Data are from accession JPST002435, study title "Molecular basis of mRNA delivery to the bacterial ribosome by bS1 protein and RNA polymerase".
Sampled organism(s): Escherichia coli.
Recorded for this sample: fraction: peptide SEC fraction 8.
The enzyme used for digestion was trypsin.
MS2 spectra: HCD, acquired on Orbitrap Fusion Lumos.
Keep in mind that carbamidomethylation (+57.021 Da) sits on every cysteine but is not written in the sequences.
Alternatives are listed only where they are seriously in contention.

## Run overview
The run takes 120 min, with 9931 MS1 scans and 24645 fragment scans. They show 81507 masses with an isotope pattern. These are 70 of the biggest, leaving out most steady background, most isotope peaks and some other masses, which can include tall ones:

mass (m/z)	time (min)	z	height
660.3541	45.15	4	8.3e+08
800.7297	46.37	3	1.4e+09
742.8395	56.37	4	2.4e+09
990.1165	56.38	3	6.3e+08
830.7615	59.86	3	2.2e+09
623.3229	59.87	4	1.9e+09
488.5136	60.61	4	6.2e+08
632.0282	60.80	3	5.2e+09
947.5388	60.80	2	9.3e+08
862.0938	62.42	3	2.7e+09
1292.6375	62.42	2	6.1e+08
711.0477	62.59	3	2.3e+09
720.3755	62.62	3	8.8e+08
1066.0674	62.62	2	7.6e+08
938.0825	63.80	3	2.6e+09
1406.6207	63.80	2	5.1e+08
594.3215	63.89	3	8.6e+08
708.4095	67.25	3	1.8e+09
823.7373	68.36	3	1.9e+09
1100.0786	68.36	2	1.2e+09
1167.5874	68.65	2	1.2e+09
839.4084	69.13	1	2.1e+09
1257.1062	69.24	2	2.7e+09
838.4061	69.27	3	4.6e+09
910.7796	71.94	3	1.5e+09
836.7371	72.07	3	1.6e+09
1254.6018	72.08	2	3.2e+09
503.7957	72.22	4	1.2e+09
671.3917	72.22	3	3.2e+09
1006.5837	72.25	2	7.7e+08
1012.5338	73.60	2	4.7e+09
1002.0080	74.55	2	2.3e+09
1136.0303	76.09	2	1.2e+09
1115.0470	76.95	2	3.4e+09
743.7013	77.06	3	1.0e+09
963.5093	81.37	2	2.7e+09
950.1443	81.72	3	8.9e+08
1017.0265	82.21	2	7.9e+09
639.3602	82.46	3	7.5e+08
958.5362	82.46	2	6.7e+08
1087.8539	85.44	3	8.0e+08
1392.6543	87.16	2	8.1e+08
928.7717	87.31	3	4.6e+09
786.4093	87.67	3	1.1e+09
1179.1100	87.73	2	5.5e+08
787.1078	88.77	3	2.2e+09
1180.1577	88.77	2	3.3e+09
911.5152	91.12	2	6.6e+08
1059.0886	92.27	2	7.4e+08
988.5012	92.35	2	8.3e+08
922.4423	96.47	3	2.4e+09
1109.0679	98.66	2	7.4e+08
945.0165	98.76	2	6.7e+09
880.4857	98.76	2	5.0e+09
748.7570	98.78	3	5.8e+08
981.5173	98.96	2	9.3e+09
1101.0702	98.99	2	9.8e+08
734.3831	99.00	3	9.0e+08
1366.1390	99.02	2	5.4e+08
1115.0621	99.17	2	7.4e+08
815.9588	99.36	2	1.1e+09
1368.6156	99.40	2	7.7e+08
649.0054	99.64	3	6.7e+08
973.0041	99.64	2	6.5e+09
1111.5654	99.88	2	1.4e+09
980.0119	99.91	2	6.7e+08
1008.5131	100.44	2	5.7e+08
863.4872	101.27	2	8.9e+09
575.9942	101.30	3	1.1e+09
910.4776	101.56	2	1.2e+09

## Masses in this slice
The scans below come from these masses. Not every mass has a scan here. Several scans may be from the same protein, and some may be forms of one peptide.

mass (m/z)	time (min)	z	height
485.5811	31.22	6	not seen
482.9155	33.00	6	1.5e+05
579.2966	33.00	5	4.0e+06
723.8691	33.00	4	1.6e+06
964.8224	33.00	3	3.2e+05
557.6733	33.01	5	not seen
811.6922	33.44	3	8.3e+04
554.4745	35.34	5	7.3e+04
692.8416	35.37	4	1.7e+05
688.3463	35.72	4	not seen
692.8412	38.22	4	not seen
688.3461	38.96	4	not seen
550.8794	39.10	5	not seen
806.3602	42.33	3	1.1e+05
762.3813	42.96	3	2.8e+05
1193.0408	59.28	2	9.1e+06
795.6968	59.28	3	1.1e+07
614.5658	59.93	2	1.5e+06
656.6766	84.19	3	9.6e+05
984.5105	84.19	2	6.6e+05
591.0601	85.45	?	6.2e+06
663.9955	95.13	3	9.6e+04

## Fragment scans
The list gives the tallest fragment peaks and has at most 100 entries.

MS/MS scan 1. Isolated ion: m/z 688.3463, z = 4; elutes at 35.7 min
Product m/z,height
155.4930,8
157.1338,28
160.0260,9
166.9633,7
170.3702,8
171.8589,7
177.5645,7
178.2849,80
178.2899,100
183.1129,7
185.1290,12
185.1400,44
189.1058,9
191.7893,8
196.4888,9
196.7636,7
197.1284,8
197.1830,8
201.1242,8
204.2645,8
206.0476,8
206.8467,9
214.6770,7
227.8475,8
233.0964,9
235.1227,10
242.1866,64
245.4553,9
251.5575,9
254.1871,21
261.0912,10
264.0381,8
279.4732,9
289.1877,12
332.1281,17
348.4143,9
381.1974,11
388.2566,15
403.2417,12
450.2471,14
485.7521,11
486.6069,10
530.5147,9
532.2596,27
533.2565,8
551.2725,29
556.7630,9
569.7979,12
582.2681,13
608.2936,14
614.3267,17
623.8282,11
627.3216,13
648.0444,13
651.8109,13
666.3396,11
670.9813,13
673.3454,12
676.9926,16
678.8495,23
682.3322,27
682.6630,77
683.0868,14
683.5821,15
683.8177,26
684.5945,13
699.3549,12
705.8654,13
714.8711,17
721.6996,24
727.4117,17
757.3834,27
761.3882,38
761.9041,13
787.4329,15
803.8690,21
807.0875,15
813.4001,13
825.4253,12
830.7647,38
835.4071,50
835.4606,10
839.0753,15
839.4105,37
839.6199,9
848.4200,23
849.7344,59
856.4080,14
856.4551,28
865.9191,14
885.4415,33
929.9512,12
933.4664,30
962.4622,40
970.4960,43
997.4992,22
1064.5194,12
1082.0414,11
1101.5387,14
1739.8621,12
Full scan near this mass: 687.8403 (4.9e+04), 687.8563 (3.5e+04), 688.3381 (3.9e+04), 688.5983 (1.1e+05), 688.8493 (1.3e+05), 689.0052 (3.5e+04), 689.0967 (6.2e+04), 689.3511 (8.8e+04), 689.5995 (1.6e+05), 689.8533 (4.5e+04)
Hits: not identified

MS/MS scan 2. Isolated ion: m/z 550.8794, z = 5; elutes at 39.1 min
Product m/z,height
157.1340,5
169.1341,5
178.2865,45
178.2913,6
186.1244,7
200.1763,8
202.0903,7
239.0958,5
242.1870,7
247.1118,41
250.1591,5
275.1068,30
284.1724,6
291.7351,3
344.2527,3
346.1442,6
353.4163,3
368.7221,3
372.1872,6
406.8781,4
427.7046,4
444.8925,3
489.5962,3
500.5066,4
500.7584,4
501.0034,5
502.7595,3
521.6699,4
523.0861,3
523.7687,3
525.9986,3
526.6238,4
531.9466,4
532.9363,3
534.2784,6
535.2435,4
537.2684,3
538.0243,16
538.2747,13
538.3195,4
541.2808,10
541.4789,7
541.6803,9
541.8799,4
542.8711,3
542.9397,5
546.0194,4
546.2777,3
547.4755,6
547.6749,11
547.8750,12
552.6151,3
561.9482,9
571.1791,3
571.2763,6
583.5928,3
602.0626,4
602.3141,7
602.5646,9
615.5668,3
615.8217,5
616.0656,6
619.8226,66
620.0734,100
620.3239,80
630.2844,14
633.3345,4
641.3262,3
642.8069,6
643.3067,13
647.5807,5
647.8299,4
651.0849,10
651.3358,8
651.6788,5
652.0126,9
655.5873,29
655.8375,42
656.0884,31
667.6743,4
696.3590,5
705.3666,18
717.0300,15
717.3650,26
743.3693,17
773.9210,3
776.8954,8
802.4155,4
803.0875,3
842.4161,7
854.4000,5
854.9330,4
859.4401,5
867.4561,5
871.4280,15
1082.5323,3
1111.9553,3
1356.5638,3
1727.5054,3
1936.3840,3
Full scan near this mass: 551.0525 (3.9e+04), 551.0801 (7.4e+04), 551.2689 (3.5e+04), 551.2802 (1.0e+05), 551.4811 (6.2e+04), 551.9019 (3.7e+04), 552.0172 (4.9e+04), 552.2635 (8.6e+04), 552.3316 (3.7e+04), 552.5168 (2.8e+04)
Hits:
  ME(+14.02)AAGKPTDKPNLVCGPVQICWHK (0.40)
Matched peaks:
| m/z | ion |
|---|---|
| 247.1118 | a2 |
| 275.1068 | b2 |
| 284.1724 | y2 |
| 346.1442 | b3 |
| 372.1872 | y5^2 |
| 427.7046 | y6-17^2 |
| 489.5962 | b14^3 |
| 534.2784 | y8^2 |
| 542.9397 | b15^3 |
| 547.4755 | p-17^5 |
| 547.6749 | p-17^5+i |
| 547.8750 | p-17^5+2i |
| 561.9482 | b16^3 |
| 630.2844 | y4 |
| 642.8069 | y10^2 |
| 717.0300 | y18^3 |
| 717.3650 | y18^3+i |
| 743.3693 | y5 |
| 802.4155 | y21^3 |
| 842.4161 | b16^2 |
| 854.4000 | y6-17 |
| 871.4280 | y6 |

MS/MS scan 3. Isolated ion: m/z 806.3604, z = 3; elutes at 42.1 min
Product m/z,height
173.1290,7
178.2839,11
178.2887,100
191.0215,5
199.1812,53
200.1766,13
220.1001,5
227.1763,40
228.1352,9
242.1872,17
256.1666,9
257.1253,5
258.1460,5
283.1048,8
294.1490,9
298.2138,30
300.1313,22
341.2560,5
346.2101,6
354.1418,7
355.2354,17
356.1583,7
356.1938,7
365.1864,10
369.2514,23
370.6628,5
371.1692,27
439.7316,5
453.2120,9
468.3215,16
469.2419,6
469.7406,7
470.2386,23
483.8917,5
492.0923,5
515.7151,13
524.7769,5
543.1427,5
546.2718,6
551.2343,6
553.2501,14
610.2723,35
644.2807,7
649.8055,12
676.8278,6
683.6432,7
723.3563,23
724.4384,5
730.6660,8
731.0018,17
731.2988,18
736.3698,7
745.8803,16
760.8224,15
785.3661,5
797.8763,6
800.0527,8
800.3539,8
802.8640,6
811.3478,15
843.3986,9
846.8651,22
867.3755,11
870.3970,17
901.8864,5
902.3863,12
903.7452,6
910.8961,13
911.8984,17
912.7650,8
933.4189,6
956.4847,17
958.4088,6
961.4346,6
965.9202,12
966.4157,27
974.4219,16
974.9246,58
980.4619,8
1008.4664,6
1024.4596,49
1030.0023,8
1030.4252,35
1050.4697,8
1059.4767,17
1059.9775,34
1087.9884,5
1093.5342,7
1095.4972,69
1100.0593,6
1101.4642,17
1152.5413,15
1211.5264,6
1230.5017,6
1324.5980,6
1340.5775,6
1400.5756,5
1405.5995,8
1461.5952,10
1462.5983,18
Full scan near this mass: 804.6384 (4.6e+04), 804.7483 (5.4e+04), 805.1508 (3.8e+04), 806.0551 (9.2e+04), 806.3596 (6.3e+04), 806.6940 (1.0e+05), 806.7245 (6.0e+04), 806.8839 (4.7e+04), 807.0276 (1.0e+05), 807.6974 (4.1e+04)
Hits:
  NGQAVGTNTIGSSEACM(+15.99)LGGMAM(+15.99)K (0.98)
Matched peaks:
| m/z | ion |
|---|---|
| 228.1352 | int. AVG |
| 257.1253 | int. GQA |
| 258.1460 | int. VGT |
| 283.1048 | b3-17 |
| 294.1490 | y2 |
| 300.1313 | b3 |
| 354.1418 | b4-17 |
| 356.1938 | int. GQAV |
| 365.1864 | y3 |
| 371.1692 | b4 |
| 453.2120 | b5-17 |
| 470.2386 | b5 |
| 515.7151 | y9^2 |
| 546.2718 | y6-64 |
| 551.2343 | y10^2 |
| 553.2501 | y5 |
| 610.2723 | y6 |
| 723.3563 | y7 |
| 731.2988 | y14^2 |
| 800.3539 | p-18^3 |
| 843.3986 | b9 |
| 870.3970 | y8 |
| 956.4847 | b10 |
| 974.4219 | y19^2 |
| 1030.4252 | y9 |
| 1050.4697 | y21-18^2 |
| 1059.4767 | y21^2 |
| 1059.9775 | y21^2+i |
| 1101.4642 | y10 |
| 1230.5017 | y11 |
| 1340.5775 | y13-64 |
| 1461.5952 | y14 |

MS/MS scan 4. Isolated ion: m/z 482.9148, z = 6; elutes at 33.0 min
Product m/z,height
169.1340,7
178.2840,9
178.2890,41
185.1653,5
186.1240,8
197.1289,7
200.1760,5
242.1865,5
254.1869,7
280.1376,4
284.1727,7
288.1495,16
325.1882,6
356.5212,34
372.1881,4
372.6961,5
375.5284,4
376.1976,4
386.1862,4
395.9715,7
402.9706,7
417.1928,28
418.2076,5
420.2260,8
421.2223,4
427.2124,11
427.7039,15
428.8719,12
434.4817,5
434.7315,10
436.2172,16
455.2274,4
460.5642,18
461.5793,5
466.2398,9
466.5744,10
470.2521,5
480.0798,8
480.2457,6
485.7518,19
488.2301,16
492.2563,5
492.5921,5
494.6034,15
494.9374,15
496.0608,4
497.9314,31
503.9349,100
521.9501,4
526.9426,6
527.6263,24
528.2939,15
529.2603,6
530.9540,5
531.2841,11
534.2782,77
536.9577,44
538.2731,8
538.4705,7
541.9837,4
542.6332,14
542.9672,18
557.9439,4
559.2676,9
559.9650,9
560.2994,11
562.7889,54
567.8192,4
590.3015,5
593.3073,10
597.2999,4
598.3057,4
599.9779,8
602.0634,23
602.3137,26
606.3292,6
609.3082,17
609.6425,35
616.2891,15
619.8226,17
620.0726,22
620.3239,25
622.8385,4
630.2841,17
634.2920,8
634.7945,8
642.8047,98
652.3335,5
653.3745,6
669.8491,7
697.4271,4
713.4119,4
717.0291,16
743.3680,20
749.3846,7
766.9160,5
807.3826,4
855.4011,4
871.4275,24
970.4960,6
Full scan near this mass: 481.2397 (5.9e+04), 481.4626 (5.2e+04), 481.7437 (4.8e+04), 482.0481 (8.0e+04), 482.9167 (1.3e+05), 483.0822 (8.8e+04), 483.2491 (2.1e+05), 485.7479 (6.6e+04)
Hits:
  RMEAAGKPTDKPNLVCGPVQICWHK (0.99)
Matched peaks:
| m/z | ion |
|---|---|
| 169.1340 | int. PV-28 |
| 186.1240 | int. GK |
| 197.1289 | int. PV |
| 280.1376 | b5^2 |
| 284.1727 | y2 |
| 288.1495 | b2 |
| 325.1882 | int. PNL |
| 356.5212 | y8^3 |
| 372.1881 | y5^2 |
| 372.6961 | b7^2 |
| 375.5284 | y9^3 |
| 417.1928 | b3 |
| 421.2223 | b8^2 |
| 427.7039 | y6-17^2 |
| 428.8719 | y10^3 |
| 436.2172 | y6^2 |
| 455.2274 | int. DKPN |
| 466.2398 | b13^3 |
| 466.5744 | b13^3+i |
| 470.2521 | y3 |
| 480.0798 | p-17^6 |
| 480.2457 | p-17^6+i |
| 485.7518 | y7^2 |
| 488.2301 | b4 |
| 503.9349 | b14^3 |
| 529.2603 | b10^2 |
| 534.2782 | y8^2 |
| 536.9577 | b15^3 |
| 559.2676 | b5 |
| 562.7889 | y9^2 |
| 590.3015 | b16^3 |
| 593.3073 | b11^2 |
| 598.3057 | int. PVQIC |
| 609.3082 | b17^3 |
| 609.6425 | b17^3+i |
| 616.2891 | b6 |
| 630.2841 | y4 |
| 634.2920 | y10-17^2 |
| 634.7945 | y10-17^2+i |
| 642.8047 | y10^2 |
| 717.0291 | y18^3 |
| 743.3680 | y5 |
| 871.4275 | y6 |
| 970.4960 | y7 |

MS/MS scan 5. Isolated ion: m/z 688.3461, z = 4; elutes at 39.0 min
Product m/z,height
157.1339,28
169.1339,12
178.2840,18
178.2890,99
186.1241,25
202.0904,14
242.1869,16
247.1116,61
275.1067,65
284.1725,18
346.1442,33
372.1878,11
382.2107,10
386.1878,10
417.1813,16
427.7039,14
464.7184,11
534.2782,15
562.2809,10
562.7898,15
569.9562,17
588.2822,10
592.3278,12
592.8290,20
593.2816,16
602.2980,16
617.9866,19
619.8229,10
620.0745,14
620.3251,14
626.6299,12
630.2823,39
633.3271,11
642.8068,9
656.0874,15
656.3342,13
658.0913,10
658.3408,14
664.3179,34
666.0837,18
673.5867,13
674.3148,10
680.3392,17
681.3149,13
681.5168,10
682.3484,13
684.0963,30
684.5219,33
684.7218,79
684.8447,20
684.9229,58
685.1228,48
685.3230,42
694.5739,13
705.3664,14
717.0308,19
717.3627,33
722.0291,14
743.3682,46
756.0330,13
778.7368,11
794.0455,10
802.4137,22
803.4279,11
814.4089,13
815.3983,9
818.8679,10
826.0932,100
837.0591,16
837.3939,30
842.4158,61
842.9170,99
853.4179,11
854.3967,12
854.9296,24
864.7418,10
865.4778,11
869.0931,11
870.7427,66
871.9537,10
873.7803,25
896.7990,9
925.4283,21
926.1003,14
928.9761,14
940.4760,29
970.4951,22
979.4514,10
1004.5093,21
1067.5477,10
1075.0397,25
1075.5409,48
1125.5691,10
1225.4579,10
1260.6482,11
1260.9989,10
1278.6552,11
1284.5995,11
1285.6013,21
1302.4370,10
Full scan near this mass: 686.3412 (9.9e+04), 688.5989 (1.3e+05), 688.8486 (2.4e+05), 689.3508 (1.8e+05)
Against scan 4, the neutral mass is about 142.09 Da lighter. Shared peaks include that scan's y4, y5, y5^2, y7, y8^2, y9^2, y10^2 and y18^3. Shifted by that mass: that scan's b3 to 275.1067 (b2 here), b4 to 346.1442 (b3 here), b5 to 417.1813 (b4 here).
Hits:
  ME(+14.02)AAGKPTDKPNLVCGPVQICWHK (0.90)
Matched peaks:
| m/z | ion |
|---|---|
| 247.1116 | a2 |
| 275.1067 | b2 |
| 284.1725 | y2 |
| 346.1442 | b3 |
| 372.1878 | y5^2 |
| 382.2107 | int. GPVQ |
| 417.1813 | b4 |
| 427.7039 | y6-17^2 |
| 534.2782 | y8^2 |
| 562.2809 | b11-17^2 |
| 562.7898 | y9^2 |
| 569.9562 | y14^3 |
| 602.2980 | b6 |
| 619.8229 | y22^4 |
| 620.0745 | y22^4+i |
| 620.3251 | y22^4+2i |
| 630.2823 | y4 |
| 642.8068 | y10^2 |
| 684.0963 | p-17^4 |
| 717.0308 | y18^3 |
| 717.3627 | y18^3+i |
| 743.3682 | y5 |
| 778.7368 | y20^3 |
| 802.4137 | y21^3 |
| 826.0932 | y22^3 |
| 842.4158 | b16^2 |
| 842.9170 | b16^2+i |
| 854.3967 | y6-17 |
| 873.7803 | y23^3 |
| 940.4760 | b18^2 |
| 970.4951 | y7 |
| 1004.5093 | b19^2 |
| 1067.5477 | y8 |
| 1075.0397 | y18^2 |
| 1075.5409 | y18^2+i |
| 1284.5995 | y10 |

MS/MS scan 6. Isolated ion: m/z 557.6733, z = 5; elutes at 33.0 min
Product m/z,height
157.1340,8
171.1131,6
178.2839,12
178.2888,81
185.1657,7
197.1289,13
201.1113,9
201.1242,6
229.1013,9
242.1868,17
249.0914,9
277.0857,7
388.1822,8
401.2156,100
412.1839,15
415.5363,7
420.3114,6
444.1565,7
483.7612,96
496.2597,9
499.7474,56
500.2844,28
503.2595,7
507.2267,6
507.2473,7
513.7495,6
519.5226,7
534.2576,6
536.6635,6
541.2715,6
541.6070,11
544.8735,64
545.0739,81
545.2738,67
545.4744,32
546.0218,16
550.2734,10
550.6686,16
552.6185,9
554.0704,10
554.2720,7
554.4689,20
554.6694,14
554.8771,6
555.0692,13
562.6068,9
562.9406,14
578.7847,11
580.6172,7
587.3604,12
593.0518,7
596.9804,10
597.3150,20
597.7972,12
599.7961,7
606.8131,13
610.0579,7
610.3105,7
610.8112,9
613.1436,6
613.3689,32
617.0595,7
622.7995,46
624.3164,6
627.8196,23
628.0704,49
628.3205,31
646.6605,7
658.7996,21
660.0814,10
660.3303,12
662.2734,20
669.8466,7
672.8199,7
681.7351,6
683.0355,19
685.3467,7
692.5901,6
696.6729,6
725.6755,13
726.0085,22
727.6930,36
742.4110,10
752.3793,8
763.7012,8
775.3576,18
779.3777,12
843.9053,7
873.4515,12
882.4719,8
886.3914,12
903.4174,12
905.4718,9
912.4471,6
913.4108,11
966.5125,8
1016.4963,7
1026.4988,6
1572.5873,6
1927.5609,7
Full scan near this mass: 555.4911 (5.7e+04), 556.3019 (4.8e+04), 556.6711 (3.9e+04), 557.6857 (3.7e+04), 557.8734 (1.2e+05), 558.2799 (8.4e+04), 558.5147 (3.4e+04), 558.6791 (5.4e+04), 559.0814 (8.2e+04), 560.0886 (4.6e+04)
Hits: unidentified

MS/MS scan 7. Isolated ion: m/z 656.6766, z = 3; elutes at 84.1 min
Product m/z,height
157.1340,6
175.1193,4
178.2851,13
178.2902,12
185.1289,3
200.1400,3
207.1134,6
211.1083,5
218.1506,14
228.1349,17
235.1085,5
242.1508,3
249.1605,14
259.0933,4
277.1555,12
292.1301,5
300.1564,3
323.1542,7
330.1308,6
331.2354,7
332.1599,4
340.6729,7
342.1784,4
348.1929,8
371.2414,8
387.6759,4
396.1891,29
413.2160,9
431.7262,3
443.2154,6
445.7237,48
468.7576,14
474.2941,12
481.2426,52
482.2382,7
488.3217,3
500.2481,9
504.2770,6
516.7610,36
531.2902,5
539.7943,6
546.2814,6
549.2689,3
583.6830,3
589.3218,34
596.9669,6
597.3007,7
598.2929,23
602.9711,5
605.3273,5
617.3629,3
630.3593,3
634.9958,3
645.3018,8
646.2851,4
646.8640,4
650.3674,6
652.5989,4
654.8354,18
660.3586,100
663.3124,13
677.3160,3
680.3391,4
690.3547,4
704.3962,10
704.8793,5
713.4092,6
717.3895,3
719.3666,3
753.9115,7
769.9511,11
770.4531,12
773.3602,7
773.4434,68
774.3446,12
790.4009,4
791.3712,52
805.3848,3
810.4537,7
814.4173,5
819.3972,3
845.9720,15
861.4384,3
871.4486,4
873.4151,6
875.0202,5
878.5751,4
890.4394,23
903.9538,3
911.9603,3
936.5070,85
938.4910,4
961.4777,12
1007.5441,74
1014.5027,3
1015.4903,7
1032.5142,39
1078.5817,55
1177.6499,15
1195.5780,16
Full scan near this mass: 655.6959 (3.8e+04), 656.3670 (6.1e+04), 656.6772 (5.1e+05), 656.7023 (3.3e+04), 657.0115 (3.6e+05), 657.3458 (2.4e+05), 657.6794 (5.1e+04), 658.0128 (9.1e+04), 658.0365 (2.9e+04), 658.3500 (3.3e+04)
Hits:
  VQNASYQVAAYLADE(+14.02)IAK (0.90)
Matched peaks:
| m/z | ion |
|---|---|
| 157.1340 | int. LA-28 |
| 185.1289 | int. LA |
| 200.1400 | a2 |
| 207.1134 | int. AY-28 |
| 211.1083 | b2-17 |
| 218.1506 | y2 |
| 228.1349 | b2 |
| 235.1085 | int. AY |
| 242.1508 | int. VAA |
| 249.1605 | int. YL-28 |
| 259.0933 | int. DE(+14.02) |
| 277.1555 | int. YL |
| 292.1301 | int. YQ |
| 300.1564 | int. LAD |
| 330.1308 | int. ADE(+14.02) |
| 331.2354 | y3 |
| 342.1784 | b3 |
| 348.1929 | int. AYL |
| 396.1891 | b4-17 |
| 413.2160 | b4 |
| 443.2154 | int. LADE(+14.02) |
| 468.7576 | y8^2 |
| 474.2941 | y4 |
| 482.2382 | b5-18 |
| 500.2481 | b5 |
| 504.2770 | y9^2 |
| 539.7943 | y10^2 |
| 589.3218 | y5 |
| 645.3018 | b6-18 |
| 646.2851 | b6-17 |
| 660.3586 | y6 |
| 663.3124 | b6 |
| 773.3602 | b7-18 |
| 773.4434 | y7 |
| 774.3446 | b7-17 |
| 791.3712 | b7 |
| 873.4151 | b8-17 |
| 890.4394 | b8 |
| 936.5070 | y8 |
| 961.4777 | b9 |
| 1007.5441 | y9 |
| 1014.5027 | b10-18 |
| 1015.4903 | b10-17 |
| 1032.5142 | b10 |
| 1078.5817 | y10 |
| 1177.6499 | y11 |
| 1195.5780 | b11 |

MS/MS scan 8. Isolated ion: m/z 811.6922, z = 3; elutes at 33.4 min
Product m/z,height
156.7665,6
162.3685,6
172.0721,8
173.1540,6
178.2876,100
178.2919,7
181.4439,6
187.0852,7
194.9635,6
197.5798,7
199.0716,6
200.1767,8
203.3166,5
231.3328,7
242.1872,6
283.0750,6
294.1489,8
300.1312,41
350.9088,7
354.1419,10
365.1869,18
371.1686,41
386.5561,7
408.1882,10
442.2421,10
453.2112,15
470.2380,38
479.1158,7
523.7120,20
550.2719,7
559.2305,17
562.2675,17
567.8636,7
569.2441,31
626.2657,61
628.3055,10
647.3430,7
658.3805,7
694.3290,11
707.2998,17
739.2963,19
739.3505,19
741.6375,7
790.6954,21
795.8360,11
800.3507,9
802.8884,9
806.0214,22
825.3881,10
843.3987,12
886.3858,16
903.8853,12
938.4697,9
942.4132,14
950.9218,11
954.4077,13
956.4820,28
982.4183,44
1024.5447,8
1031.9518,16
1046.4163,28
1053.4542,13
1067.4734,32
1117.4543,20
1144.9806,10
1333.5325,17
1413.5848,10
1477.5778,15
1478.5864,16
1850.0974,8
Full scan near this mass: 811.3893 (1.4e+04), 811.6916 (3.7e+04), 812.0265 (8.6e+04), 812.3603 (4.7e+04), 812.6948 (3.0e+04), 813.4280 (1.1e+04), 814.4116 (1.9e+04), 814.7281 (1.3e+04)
Hits:
  NGQAVGTNTIGSSEACM(+15.99)LGGMAM(+31.99)K (0.45)
  NGQAVGTNTIGSSEACM(+15.99)LGGM(+31.99)AMK (0.45)
The fragments leave the site open.
Matched peaks, assuming the first:
| m/z | ion |
|---|---|
| 172.0721 | b2 |
| 300.1312 | b3 |
| 354.1419 | b4-17 |
| 371.1686 | b4 |
| 442.2421 | a5 |
| 453.2112 | b5-17 |
| 470.2380 | b5 |
| 523.7120 | y9^2 |
| 559.2305 | y10^2 |
| 569.2441 | y5 |
| 626.2657 | y6 |
| 628.3055 | b7 |
| 707.2998 | y14-64^2 |
| 739.2963 | y14^2 |
| 739.3505 | y7 |
| 795.8360 | y15^2 |
| 806.0214 | p-17^3 |
| 825.3881 | b9-18 |
| 843.3987 | b9 |
| 886.3858 | y8 |
| 938.4697 | b10-18 |
| 956.4820 | b10 |
| 982.4183 | y19^2 |
| 1031.9518 | y20^2 |
| 1046.4163 | y9 |
| 1053.4542 | y10-64 |
| 1067.4734 | y21^2 |
| 1117.4543 | y10 |
| 1333.5325 | y12 |
| 1413.5848 | y14-64 |
| 1477.5778 | y14 |
| 1478.5864 | y14+i |

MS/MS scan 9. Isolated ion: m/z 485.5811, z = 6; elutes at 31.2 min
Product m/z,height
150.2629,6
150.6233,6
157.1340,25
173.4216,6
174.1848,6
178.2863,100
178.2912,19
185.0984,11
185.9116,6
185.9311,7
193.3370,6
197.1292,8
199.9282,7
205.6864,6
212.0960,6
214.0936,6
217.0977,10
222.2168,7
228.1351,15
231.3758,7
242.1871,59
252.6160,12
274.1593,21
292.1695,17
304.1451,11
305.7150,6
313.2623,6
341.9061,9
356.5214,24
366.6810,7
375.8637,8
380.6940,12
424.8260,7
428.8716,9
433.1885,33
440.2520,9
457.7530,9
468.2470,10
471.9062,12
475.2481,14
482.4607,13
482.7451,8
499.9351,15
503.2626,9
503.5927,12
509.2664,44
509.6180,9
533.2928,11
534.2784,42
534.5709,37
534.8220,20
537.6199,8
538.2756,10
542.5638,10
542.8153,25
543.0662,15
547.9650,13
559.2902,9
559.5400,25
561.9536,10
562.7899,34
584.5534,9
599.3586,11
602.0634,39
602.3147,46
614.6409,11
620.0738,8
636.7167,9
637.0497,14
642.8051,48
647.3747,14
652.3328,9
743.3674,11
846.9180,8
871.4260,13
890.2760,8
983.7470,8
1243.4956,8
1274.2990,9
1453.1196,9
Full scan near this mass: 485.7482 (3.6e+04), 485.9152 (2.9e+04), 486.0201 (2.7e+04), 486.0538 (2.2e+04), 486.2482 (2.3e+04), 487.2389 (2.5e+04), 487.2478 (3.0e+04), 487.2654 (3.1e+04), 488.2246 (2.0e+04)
Compared with scan 4, this peptide measures about 16.00 Da heavier. Shared peaks include scan 4's y5, y6, y8^2, y8^3, y9^2, y10^2 and y10^3. Shifted by that mass, divided by the ion's charge: scan 4's b2 to 304.1451, b3 to 433.1885, b7^2 to 380.6940, b14^3 to 509.2664, b17^3 to 614.6409.
Hits:
  RM(+15.99)EAAGKPTDKPNLVCGPVQICWHK (0.90)
Matched peaks:
| m/z | ion |
|---|---|
| 217.0977 | b3^2 |
| 252.6160 | b4^2 |
| 304.1451 | b2 |
| 356.5214 | y8^3 |
| 380.6940 | b7^2 |
| 428.8716 | y10^3 |
| 433.1885 | b3 |
| 482.7451 | p-17^6 |
| 509.2664 | b14^3 |
| 534.2784 | y8^2 |
| 562.7899 | y9^2 |
| 614.6409 | b17^3 |
| 642.8051 | y10^2 |
| 743.3674 | y5 |
| 871.4260 | y6 |

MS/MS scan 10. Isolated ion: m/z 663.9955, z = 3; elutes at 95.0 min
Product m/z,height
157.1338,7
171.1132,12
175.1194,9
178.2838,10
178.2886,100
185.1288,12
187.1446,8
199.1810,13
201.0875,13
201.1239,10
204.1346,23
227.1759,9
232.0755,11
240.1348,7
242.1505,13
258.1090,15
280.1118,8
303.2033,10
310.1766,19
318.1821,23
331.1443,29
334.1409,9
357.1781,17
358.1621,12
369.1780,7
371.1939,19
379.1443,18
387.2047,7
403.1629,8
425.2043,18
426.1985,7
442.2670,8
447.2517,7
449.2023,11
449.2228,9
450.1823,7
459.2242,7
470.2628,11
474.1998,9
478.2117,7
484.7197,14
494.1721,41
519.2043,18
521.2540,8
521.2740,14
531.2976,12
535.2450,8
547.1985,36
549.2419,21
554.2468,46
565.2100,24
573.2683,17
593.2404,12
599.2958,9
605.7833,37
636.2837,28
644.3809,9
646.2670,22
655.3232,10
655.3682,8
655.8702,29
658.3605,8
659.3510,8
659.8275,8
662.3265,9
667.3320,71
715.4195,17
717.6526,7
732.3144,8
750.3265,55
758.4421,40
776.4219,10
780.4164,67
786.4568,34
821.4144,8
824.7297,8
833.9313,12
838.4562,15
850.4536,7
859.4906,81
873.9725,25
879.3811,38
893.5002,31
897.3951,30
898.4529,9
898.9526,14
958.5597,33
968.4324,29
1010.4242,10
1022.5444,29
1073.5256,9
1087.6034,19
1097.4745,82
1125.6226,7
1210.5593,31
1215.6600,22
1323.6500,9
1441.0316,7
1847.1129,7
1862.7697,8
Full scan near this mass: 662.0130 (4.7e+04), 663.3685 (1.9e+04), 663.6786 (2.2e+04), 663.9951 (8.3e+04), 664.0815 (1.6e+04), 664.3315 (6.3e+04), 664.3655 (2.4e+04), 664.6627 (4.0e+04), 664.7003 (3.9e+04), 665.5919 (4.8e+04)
Hits:
  RGFE(+14.02)MDFAELLLEDYK (0.45)
  R(+14.02)GFEMDFAELLLEDYK (0.25)
  RGFEMD(+14.02)FAELLLEDYK (0.20)
The fragments leave the site open.
Matched peaks, assuming the first:
| m/z | ion |
|---|---|
| 310.1766 | y2 |
| 334.1409 | int. DFA |
| 358.1621 | int. LED |
| 425.2043 | y3 |
| 447.2517 | y7^2 |
| 449.2023 | b7^2 |
| 484.7197 | b8^2 |
| 549.2419 | b9^2 |
| 554.2468 | y4 |
| 605.7833 | b10^2 |
| 662.3265 | b11^2 |
| 667.3320 | y5 |
| 732.3144 | b6-18 |
| 750.3265 | b6 |
| 780.4164 | y6 |
| 879.3811 | b7-18 |
| 893.5002 | y7 |
| 897.3951 | b7 |
| 968.4324 | b8 |
| 1022.5444 | y8 |
| 1097.4745 | b9 |
| 1210.5593 | b10 |
| 1323.6500 | b11 |

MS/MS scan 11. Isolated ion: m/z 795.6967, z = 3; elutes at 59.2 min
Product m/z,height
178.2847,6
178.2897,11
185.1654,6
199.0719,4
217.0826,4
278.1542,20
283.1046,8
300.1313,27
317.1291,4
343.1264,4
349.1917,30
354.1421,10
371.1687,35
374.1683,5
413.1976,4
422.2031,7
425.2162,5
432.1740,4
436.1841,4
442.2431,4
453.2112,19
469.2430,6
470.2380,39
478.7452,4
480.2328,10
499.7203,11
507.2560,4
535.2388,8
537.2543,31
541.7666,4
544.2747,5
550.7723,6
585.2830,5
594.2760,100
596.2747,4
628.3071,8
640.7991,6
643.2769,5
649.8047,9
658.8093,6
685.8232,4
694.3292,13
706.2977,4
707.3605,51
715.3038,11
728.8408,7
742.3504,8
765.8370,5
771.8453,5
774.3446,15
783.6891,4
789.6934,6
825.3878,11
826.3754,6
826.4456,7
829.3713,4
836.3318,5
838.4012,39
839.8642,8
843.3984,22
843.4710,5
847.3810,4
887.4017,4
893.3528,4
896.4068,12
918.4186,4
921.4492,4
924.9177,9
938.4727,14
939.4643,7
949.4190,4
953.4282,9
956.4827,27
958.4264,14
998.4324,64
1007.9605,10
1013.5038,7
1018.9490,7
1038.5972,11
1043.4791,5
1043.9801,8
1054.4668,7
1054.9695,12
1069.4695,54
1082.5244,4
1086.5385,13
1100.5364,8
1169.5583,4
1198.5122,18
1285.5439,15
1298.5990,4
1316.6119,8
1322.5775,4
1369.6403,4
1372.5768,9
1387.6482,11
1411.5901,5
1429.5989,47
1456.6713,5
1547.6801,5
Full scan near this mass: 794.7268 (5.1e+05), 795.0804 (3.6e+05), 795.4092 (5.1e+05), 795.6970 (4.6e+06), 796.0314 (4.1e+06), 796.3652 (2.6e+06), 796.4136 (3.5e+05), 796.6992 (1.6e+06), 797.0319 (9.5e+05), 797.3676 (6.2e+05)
Against scan 3, this peptide measures about 31.99 Da lighter. Shared peaks include scan 3's b3, b4, b5, b9 and b10. Shifted by that mass, divided by the ion's charge: that scan's y8 to 838.4012, y9 to 998.4324, y9^2 to 499.7203, y10 to 1069.4695, y10^2 to 535.2388.
Hits:
  NGQAVGTNTIGSSEACMLGGMAMK (0.99)
Matched peaks:
| m/z | ion |
|---|---|
| 199.0719 | int. SE-18 |
| 217.0826 | int. SE |
| 278.1542 | y2 |
| 283.1046 | b3-17 |
| 300.1313 | b3 |
| 317.1291 | int. GGMA |
| 349.1917 | y3 |
| 354.1421 | b4-17 |
| 371.1687 | b4 |
| 374.1683 | int. GTNT |
| 442.2431 | a5 |
| 453.2112 | b5-17 |
| 470.2380 | b5 |
| 480.2328 | y4 |
| 499.7203 | y9^2 |
| 535.2388 | y10^2 |
| 537.2543 | y5 |
| 594.2760 | y6 |
| 628.3071 | b7 |
| 643.2769 | y12^2 |
| 706.2977 | y14-18^2 |
| 707.3605 | y7 |
| 715.3038 | y14^2 |
| 742.3504 | b8 |
| 771.8453 | y15^2 |
| 789.6934 | p-18^3 |
| 825.3878 | b9-18 |
| 826.3754 | b9-17 |
| 838.4012 | y8 |
| 843.3984 | b9 |
| 938.4727 | b10-18 |
| 939.4643 | b10-17 |
| 949.4190 | y19-18^2 |
| 956.4827 | b10 |
| 958.4264 | y19^2 |
| 998.4324 | y9 |
| 1007.9605 | y20^2 |
| 1013.5038 | b11 |
| 1043.4791 | y21^2 |
| 1043.9801 | y21^2+i |
| 1069.4695 | y10 |
| 1082.5244 | b12-18 |
| 1100.5364 | b12 |
| 1169.5583 | b13-18 |
| 1198.5122 | y11 |
| 1285.5439 | y12 |
| 1298.5990 | b14-18 |
| 1316.6119 | b14 |
| 1369.6403 | b15-18 |
| 1372.5768 | y13 |
| 1387.6482 | b15 |
| 1411.5901 | y14-18 |
| 1429.5989 | y14 |
| 1547.6801 | b16 |

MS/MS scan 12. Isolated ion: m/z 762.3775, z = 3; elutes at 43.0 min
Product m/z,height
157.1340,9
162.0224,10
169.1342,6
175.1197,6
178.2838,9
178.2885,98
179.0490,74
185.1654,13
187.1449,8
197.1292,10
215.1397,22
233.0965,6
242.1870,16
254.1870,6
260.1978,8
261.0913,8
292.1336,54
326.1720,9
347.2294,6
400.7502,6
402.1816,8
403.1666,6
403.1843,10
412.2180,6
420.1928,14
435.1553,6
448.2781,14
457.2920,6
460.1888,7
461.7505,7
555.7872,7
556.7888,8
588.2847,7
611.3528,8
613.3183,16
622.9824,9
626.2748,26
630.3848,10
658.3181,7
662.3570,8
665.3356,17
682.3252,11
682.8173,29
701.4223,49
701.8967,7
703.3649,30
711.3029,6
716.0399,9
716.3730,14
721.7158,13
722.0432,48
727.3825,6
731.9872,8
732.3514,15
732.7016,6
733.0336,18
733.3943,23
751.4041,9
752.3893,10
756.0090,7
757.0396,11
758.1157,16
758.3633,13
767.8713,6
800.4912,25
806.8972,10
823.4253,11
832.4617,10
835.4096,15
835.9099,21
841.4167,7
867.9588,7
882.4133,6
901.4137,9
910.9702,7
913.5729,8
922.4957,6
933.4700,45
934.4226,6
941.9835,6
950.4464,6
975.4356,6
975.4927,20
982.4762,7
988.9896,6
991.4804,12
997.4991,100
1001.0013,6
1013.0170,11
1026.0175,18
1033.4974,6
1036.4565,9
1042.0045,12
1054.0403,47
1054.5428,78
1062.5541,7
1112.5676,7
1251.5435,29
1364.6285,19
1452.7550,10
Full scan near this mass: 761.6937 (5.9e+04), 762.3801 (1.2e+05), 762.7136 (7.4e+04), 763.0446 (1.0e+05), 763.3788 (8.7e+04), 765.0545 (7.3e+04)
Hits:
  MEAAGKPTDKPNLVCGPVQIC (0.99)
Matched peaks:
| m/z | ion |
|---|---|
| 179.0490 | y1 |
| 233.0965 | a2 |
| 261.0913 | b2 |
| 292.1336 | y2 |
| 402.1816 | y3-18 |
| 403.1666 | b4 |
| 420.1928 | y3 |
| 460.1888 | b5 |
| 588.2847 | b6 |
| 806.8972 | b15^2 |
| 835.4096 | b16^2 |
| 835.9099 | b16^2+i |
| 901.4137 | b9 |
| 933.4700 | b18^2 |
| 941.9835 | y17^2 |
| 988.9896 | b19-17^2 |
| 997.4991 | b19^2 |
| 1013.0170 | y19^2 |
| 1054.0403 | b20^2 |
| 1054.5428 | b20^2+i |
| 1452.7550 | b14 |

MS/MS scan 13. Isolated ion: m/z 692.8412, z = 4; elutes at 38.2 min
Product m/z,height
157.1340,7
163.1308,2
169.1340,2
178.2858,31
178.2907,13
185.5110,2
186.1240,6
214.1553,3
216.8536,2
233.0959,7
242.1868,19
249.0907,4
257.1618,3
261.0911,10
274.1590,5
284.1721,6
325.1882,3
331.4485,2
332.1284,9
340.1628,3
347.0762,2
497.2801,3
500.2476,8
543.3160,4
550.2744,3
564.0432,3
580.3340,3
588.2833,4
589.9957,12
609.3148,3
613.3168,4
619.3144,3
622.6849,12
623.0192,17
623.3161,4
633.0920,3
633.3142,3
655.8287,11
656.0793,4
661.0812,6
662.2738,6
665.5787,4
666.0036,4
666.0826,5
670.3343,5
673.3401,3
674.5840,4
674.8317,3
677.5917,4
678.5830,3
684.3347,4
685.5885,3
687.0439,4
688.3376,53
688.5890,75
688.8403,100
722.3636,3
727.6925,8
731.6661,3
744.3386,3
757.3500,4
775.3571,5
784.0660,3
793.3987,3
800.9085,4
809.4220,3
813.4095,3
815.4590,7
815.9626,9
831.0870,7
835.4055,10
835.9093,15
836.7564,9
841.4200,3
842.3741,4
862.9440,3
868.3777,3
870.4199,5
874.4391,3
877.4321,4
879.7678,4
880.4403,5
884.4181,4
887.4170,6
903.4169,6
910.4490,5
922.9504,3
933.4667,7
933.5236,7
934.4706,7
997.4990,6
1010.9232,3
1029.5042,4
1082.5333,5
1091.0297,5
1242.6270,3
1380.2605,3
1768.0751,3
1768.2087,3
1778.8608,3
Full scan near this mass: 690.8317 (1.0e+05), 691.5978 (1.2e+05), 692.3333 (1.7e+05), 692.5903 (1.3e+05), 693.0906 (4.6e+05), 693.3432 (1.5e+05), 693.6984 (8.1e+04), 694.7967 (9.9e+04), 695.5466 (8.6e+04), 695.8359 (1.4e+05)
Hits:
  MEAAGKPTDKPNLVCGPVQICW(+31.99)HK (0.35)
Matched peaks:
| m/z | ion |
|---|---|
| 233.0959 | a2 |
| 257.1618 | int. AGK |
| 261.0911 | b2 |
| 284.1721 | y2 |
| 325.1882 | int. PNL |
| 332.1284 | b3 |
| 550.2744 | y8^2 |
| 588.2833 | b6 |
| 623.3161 | y15^3 |
| 662.2738 | y4 |
| 688.3376 | p-18^4 |
| 688.5890 | p-17^4 |
| 688.8403 | p-17^4+i |
| 727.6925 | y18^3 |
| 775.3571 | y5 |
| 835.4055 | b16^2 |
| 835.9093 | b16^2+i |
| 836.7564 | y22^3 |
| 870.4199 | y14^2 |
| 879.7678 | y23^3 |
| 903.4169 | y6 |
| 933.4667 | b18^2 |
| 934.4706 | y15^2 |
| 997.4990 | b19^2 |
| 1029.5042 | b10 |
| 1091.0297 | y18^2 |

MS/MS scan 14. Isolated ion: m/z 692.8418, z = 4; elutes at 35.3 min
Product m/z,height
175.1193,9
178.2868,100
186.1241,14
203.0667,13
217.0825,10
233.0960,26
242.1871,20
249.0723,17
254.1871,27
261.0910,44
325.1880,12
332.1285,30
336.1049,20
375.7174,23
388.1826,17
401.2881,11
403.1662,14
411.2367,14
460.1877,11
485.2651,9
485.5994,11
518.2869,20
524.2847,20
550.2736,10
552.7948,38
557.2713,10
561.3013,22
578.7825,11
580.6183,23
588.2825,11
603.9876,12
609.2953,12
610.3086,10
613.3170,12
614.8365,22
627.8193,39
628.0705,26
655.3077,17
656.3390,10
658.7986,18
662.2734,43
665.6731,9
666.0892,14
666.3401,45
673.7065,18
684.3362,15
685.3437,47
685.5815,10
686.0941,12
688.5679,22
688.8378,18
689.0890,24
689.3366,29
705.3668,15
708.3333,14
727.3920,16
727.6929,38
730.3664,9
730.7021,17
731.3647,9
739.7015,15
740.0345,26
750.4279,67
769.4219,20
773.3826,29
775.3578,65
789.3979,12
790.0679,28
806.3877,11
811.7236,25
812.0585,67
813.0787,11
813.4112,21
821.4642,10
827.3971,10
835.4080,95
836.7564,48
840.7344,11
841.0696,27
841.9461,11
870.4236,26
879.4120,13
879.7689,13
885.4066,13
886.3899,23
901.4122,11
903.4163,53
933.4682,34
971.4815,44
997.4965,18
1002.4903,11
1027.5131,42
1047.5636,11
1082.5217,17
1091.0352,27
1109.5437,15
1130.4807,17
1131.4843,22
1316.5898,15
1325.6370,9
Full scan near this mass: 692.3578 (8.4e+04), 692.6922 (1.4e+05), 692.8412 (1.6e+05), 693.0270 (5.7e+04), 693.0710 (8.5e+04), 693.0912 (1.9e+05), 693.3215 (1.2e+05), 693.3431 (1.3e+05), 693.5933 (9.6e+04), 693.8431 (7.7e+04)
Relative to scan 12, this peptide measures about 483.23 Da heavier. The peaks in common include that scan's b2, b4, b5, b6, b9, b16^2, b18^2 and b19^2. Shifted by that mass: that scan's y1 to 662.2734 (y4 here), y2 to 775.3578 (y5 here), y3 to 903.4163 (y6 here).
Hits:
  MEAAGKPTDKPNLVCGPVQICW(+31.99)HK (0.85)
Matched peaks:
| m/z | ion |
|---|---|
| 233.0960 | a2 |
| 261.0910 | b2 |
| 325.1880 | int. PNL |
| 332.1285 | b3 |
| 388.1826 | y5^2 |
| 403.1662 | b4 |
| 460.1877 | b5 |
| 550.2736 | y8^2 |
| 557.2713 | b16^3 |
| 578.7825 | y9^2 |
| 580.6183 | y14^3 |
| 588.2825 | b6 |
| 627.8193 | y22^4 |
| 628.0705 | y22^4+i |
| 658.7986 | y10^2 |
| 662.2734 | y4 |
| 708.3333 | y11^2 |
| 727.6929 | y18^3 |
| 775.3578 | y5 |
| 789.3979 | y20^3 |
| 813.0787 | y21^3 |
| 813.4112 | y21^3+i |
| 835.4080 | b16^2 |
| 836.7564 | y22^3 |
| 870.4236 | y14^2 |
| 879.7689 | y23^3 |
| 886.3899 | y6-17 |
| 901.4122 | b9 |
| 903.4163 | y6 |
| 933.4682 | b18^2 |
| 997.4965 | b19^2 |
| 1002.4903 | y7 |
| 1082.5217 | y8-17 |
| 1091.0352 | y18^2 |
| 1316.5898 | y10 |

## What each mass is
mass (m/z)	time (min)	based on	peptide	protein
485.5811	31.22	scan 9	RM(+15.99)EAAGKPTDKPNLVCGPVQICWHK	gadB (or a close relative)
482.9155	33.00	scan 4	RMEAAGKPTDKPNLVCGPVQICWHK	gadB (or a close relative)
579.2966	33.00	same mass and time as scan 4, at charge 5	RMEAAGKPTDKPNLVCGPVQICWHK	gadB (or a close relative)
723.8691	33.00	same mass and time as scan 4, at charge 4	RMEAAGKPTDKPNLVCGPVQICWHK	gadB (or a close relative)
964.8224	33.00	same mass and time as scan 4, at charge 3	RMEAAGKPTDKPNLVCGPVQICWHK	gadB (or a close relative)
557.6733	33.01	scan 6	unassigned	-
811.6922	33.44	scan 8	NGQAVGTNTIGSSEACM(+15.99)LGGMAM(+31.99)K (site uncertain)	gadB (or a close relative)
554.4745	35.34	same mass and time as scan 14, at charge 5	MEAAGKPTDKPNLVCGPVQICW(+31.99)HK	gadB (or a close relative)
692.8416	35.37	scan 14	MEAAGKPTDKPNLVCGPVQICW(+31.99)HK	gadB (or a close relative)
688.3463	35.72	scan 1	unassigned	-
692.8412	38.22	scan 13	MEAAGKPTDKPNLVCGPVQICW(+31.99)HK (only a guess)	gadB (or a close relative), if the peptide is right
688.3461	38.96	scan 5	ME(+14.02)AAGKPTDKPNLVCGPVQICWHK	gadB (or a close relative)
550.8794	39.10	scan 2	ME(+14.02)AAGKPTDKPNLVCGPVQICWHK (only a guess)	gadB (or a close relative), if the peptide is right
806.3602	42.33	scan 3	NGQAVGTNTIGSSEACM(+15.99)LGGMAM(+15.99)K	gadB (or a close relative)
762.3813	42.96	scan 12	MEAAGKPTDKPNLVCGPVQIC	gadB (or a close relative)
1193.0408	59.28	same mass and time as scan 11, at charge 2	NGQAVGTNTIGSSEACMLGGMAMK	gadB (or a close relative)
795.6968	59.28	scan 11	NGQAVGTNTIGSSEACMLGGMAMK	gadB (or a close relative)
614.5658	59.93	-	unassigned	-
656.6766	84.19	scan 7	VQNASYQVAAYLADE(+14.02)IAK	gadB (or a close relative)
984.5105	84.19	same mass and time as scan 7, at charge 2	VQNASYQVAAYLADE(+14.02)IAK	gadB (or a close relative)
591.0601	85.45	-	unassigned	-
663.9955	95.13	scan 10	RGFE(+14.02)MDFAELLLEDYK (site uncertain)	gadB (or a close relative)

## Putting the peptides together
- Scans 3, 4, 5, 7, 8, 9, 10, 11, 12 and 14: 6 peptides of Glutamate decarboxylase beta (gadB, P69911). These scans cover residues 115-138, 144-168, 342-359 and 427-442 of its 466 residues. Each could also come from a close relative. Scans 2 and 13 may belong here too.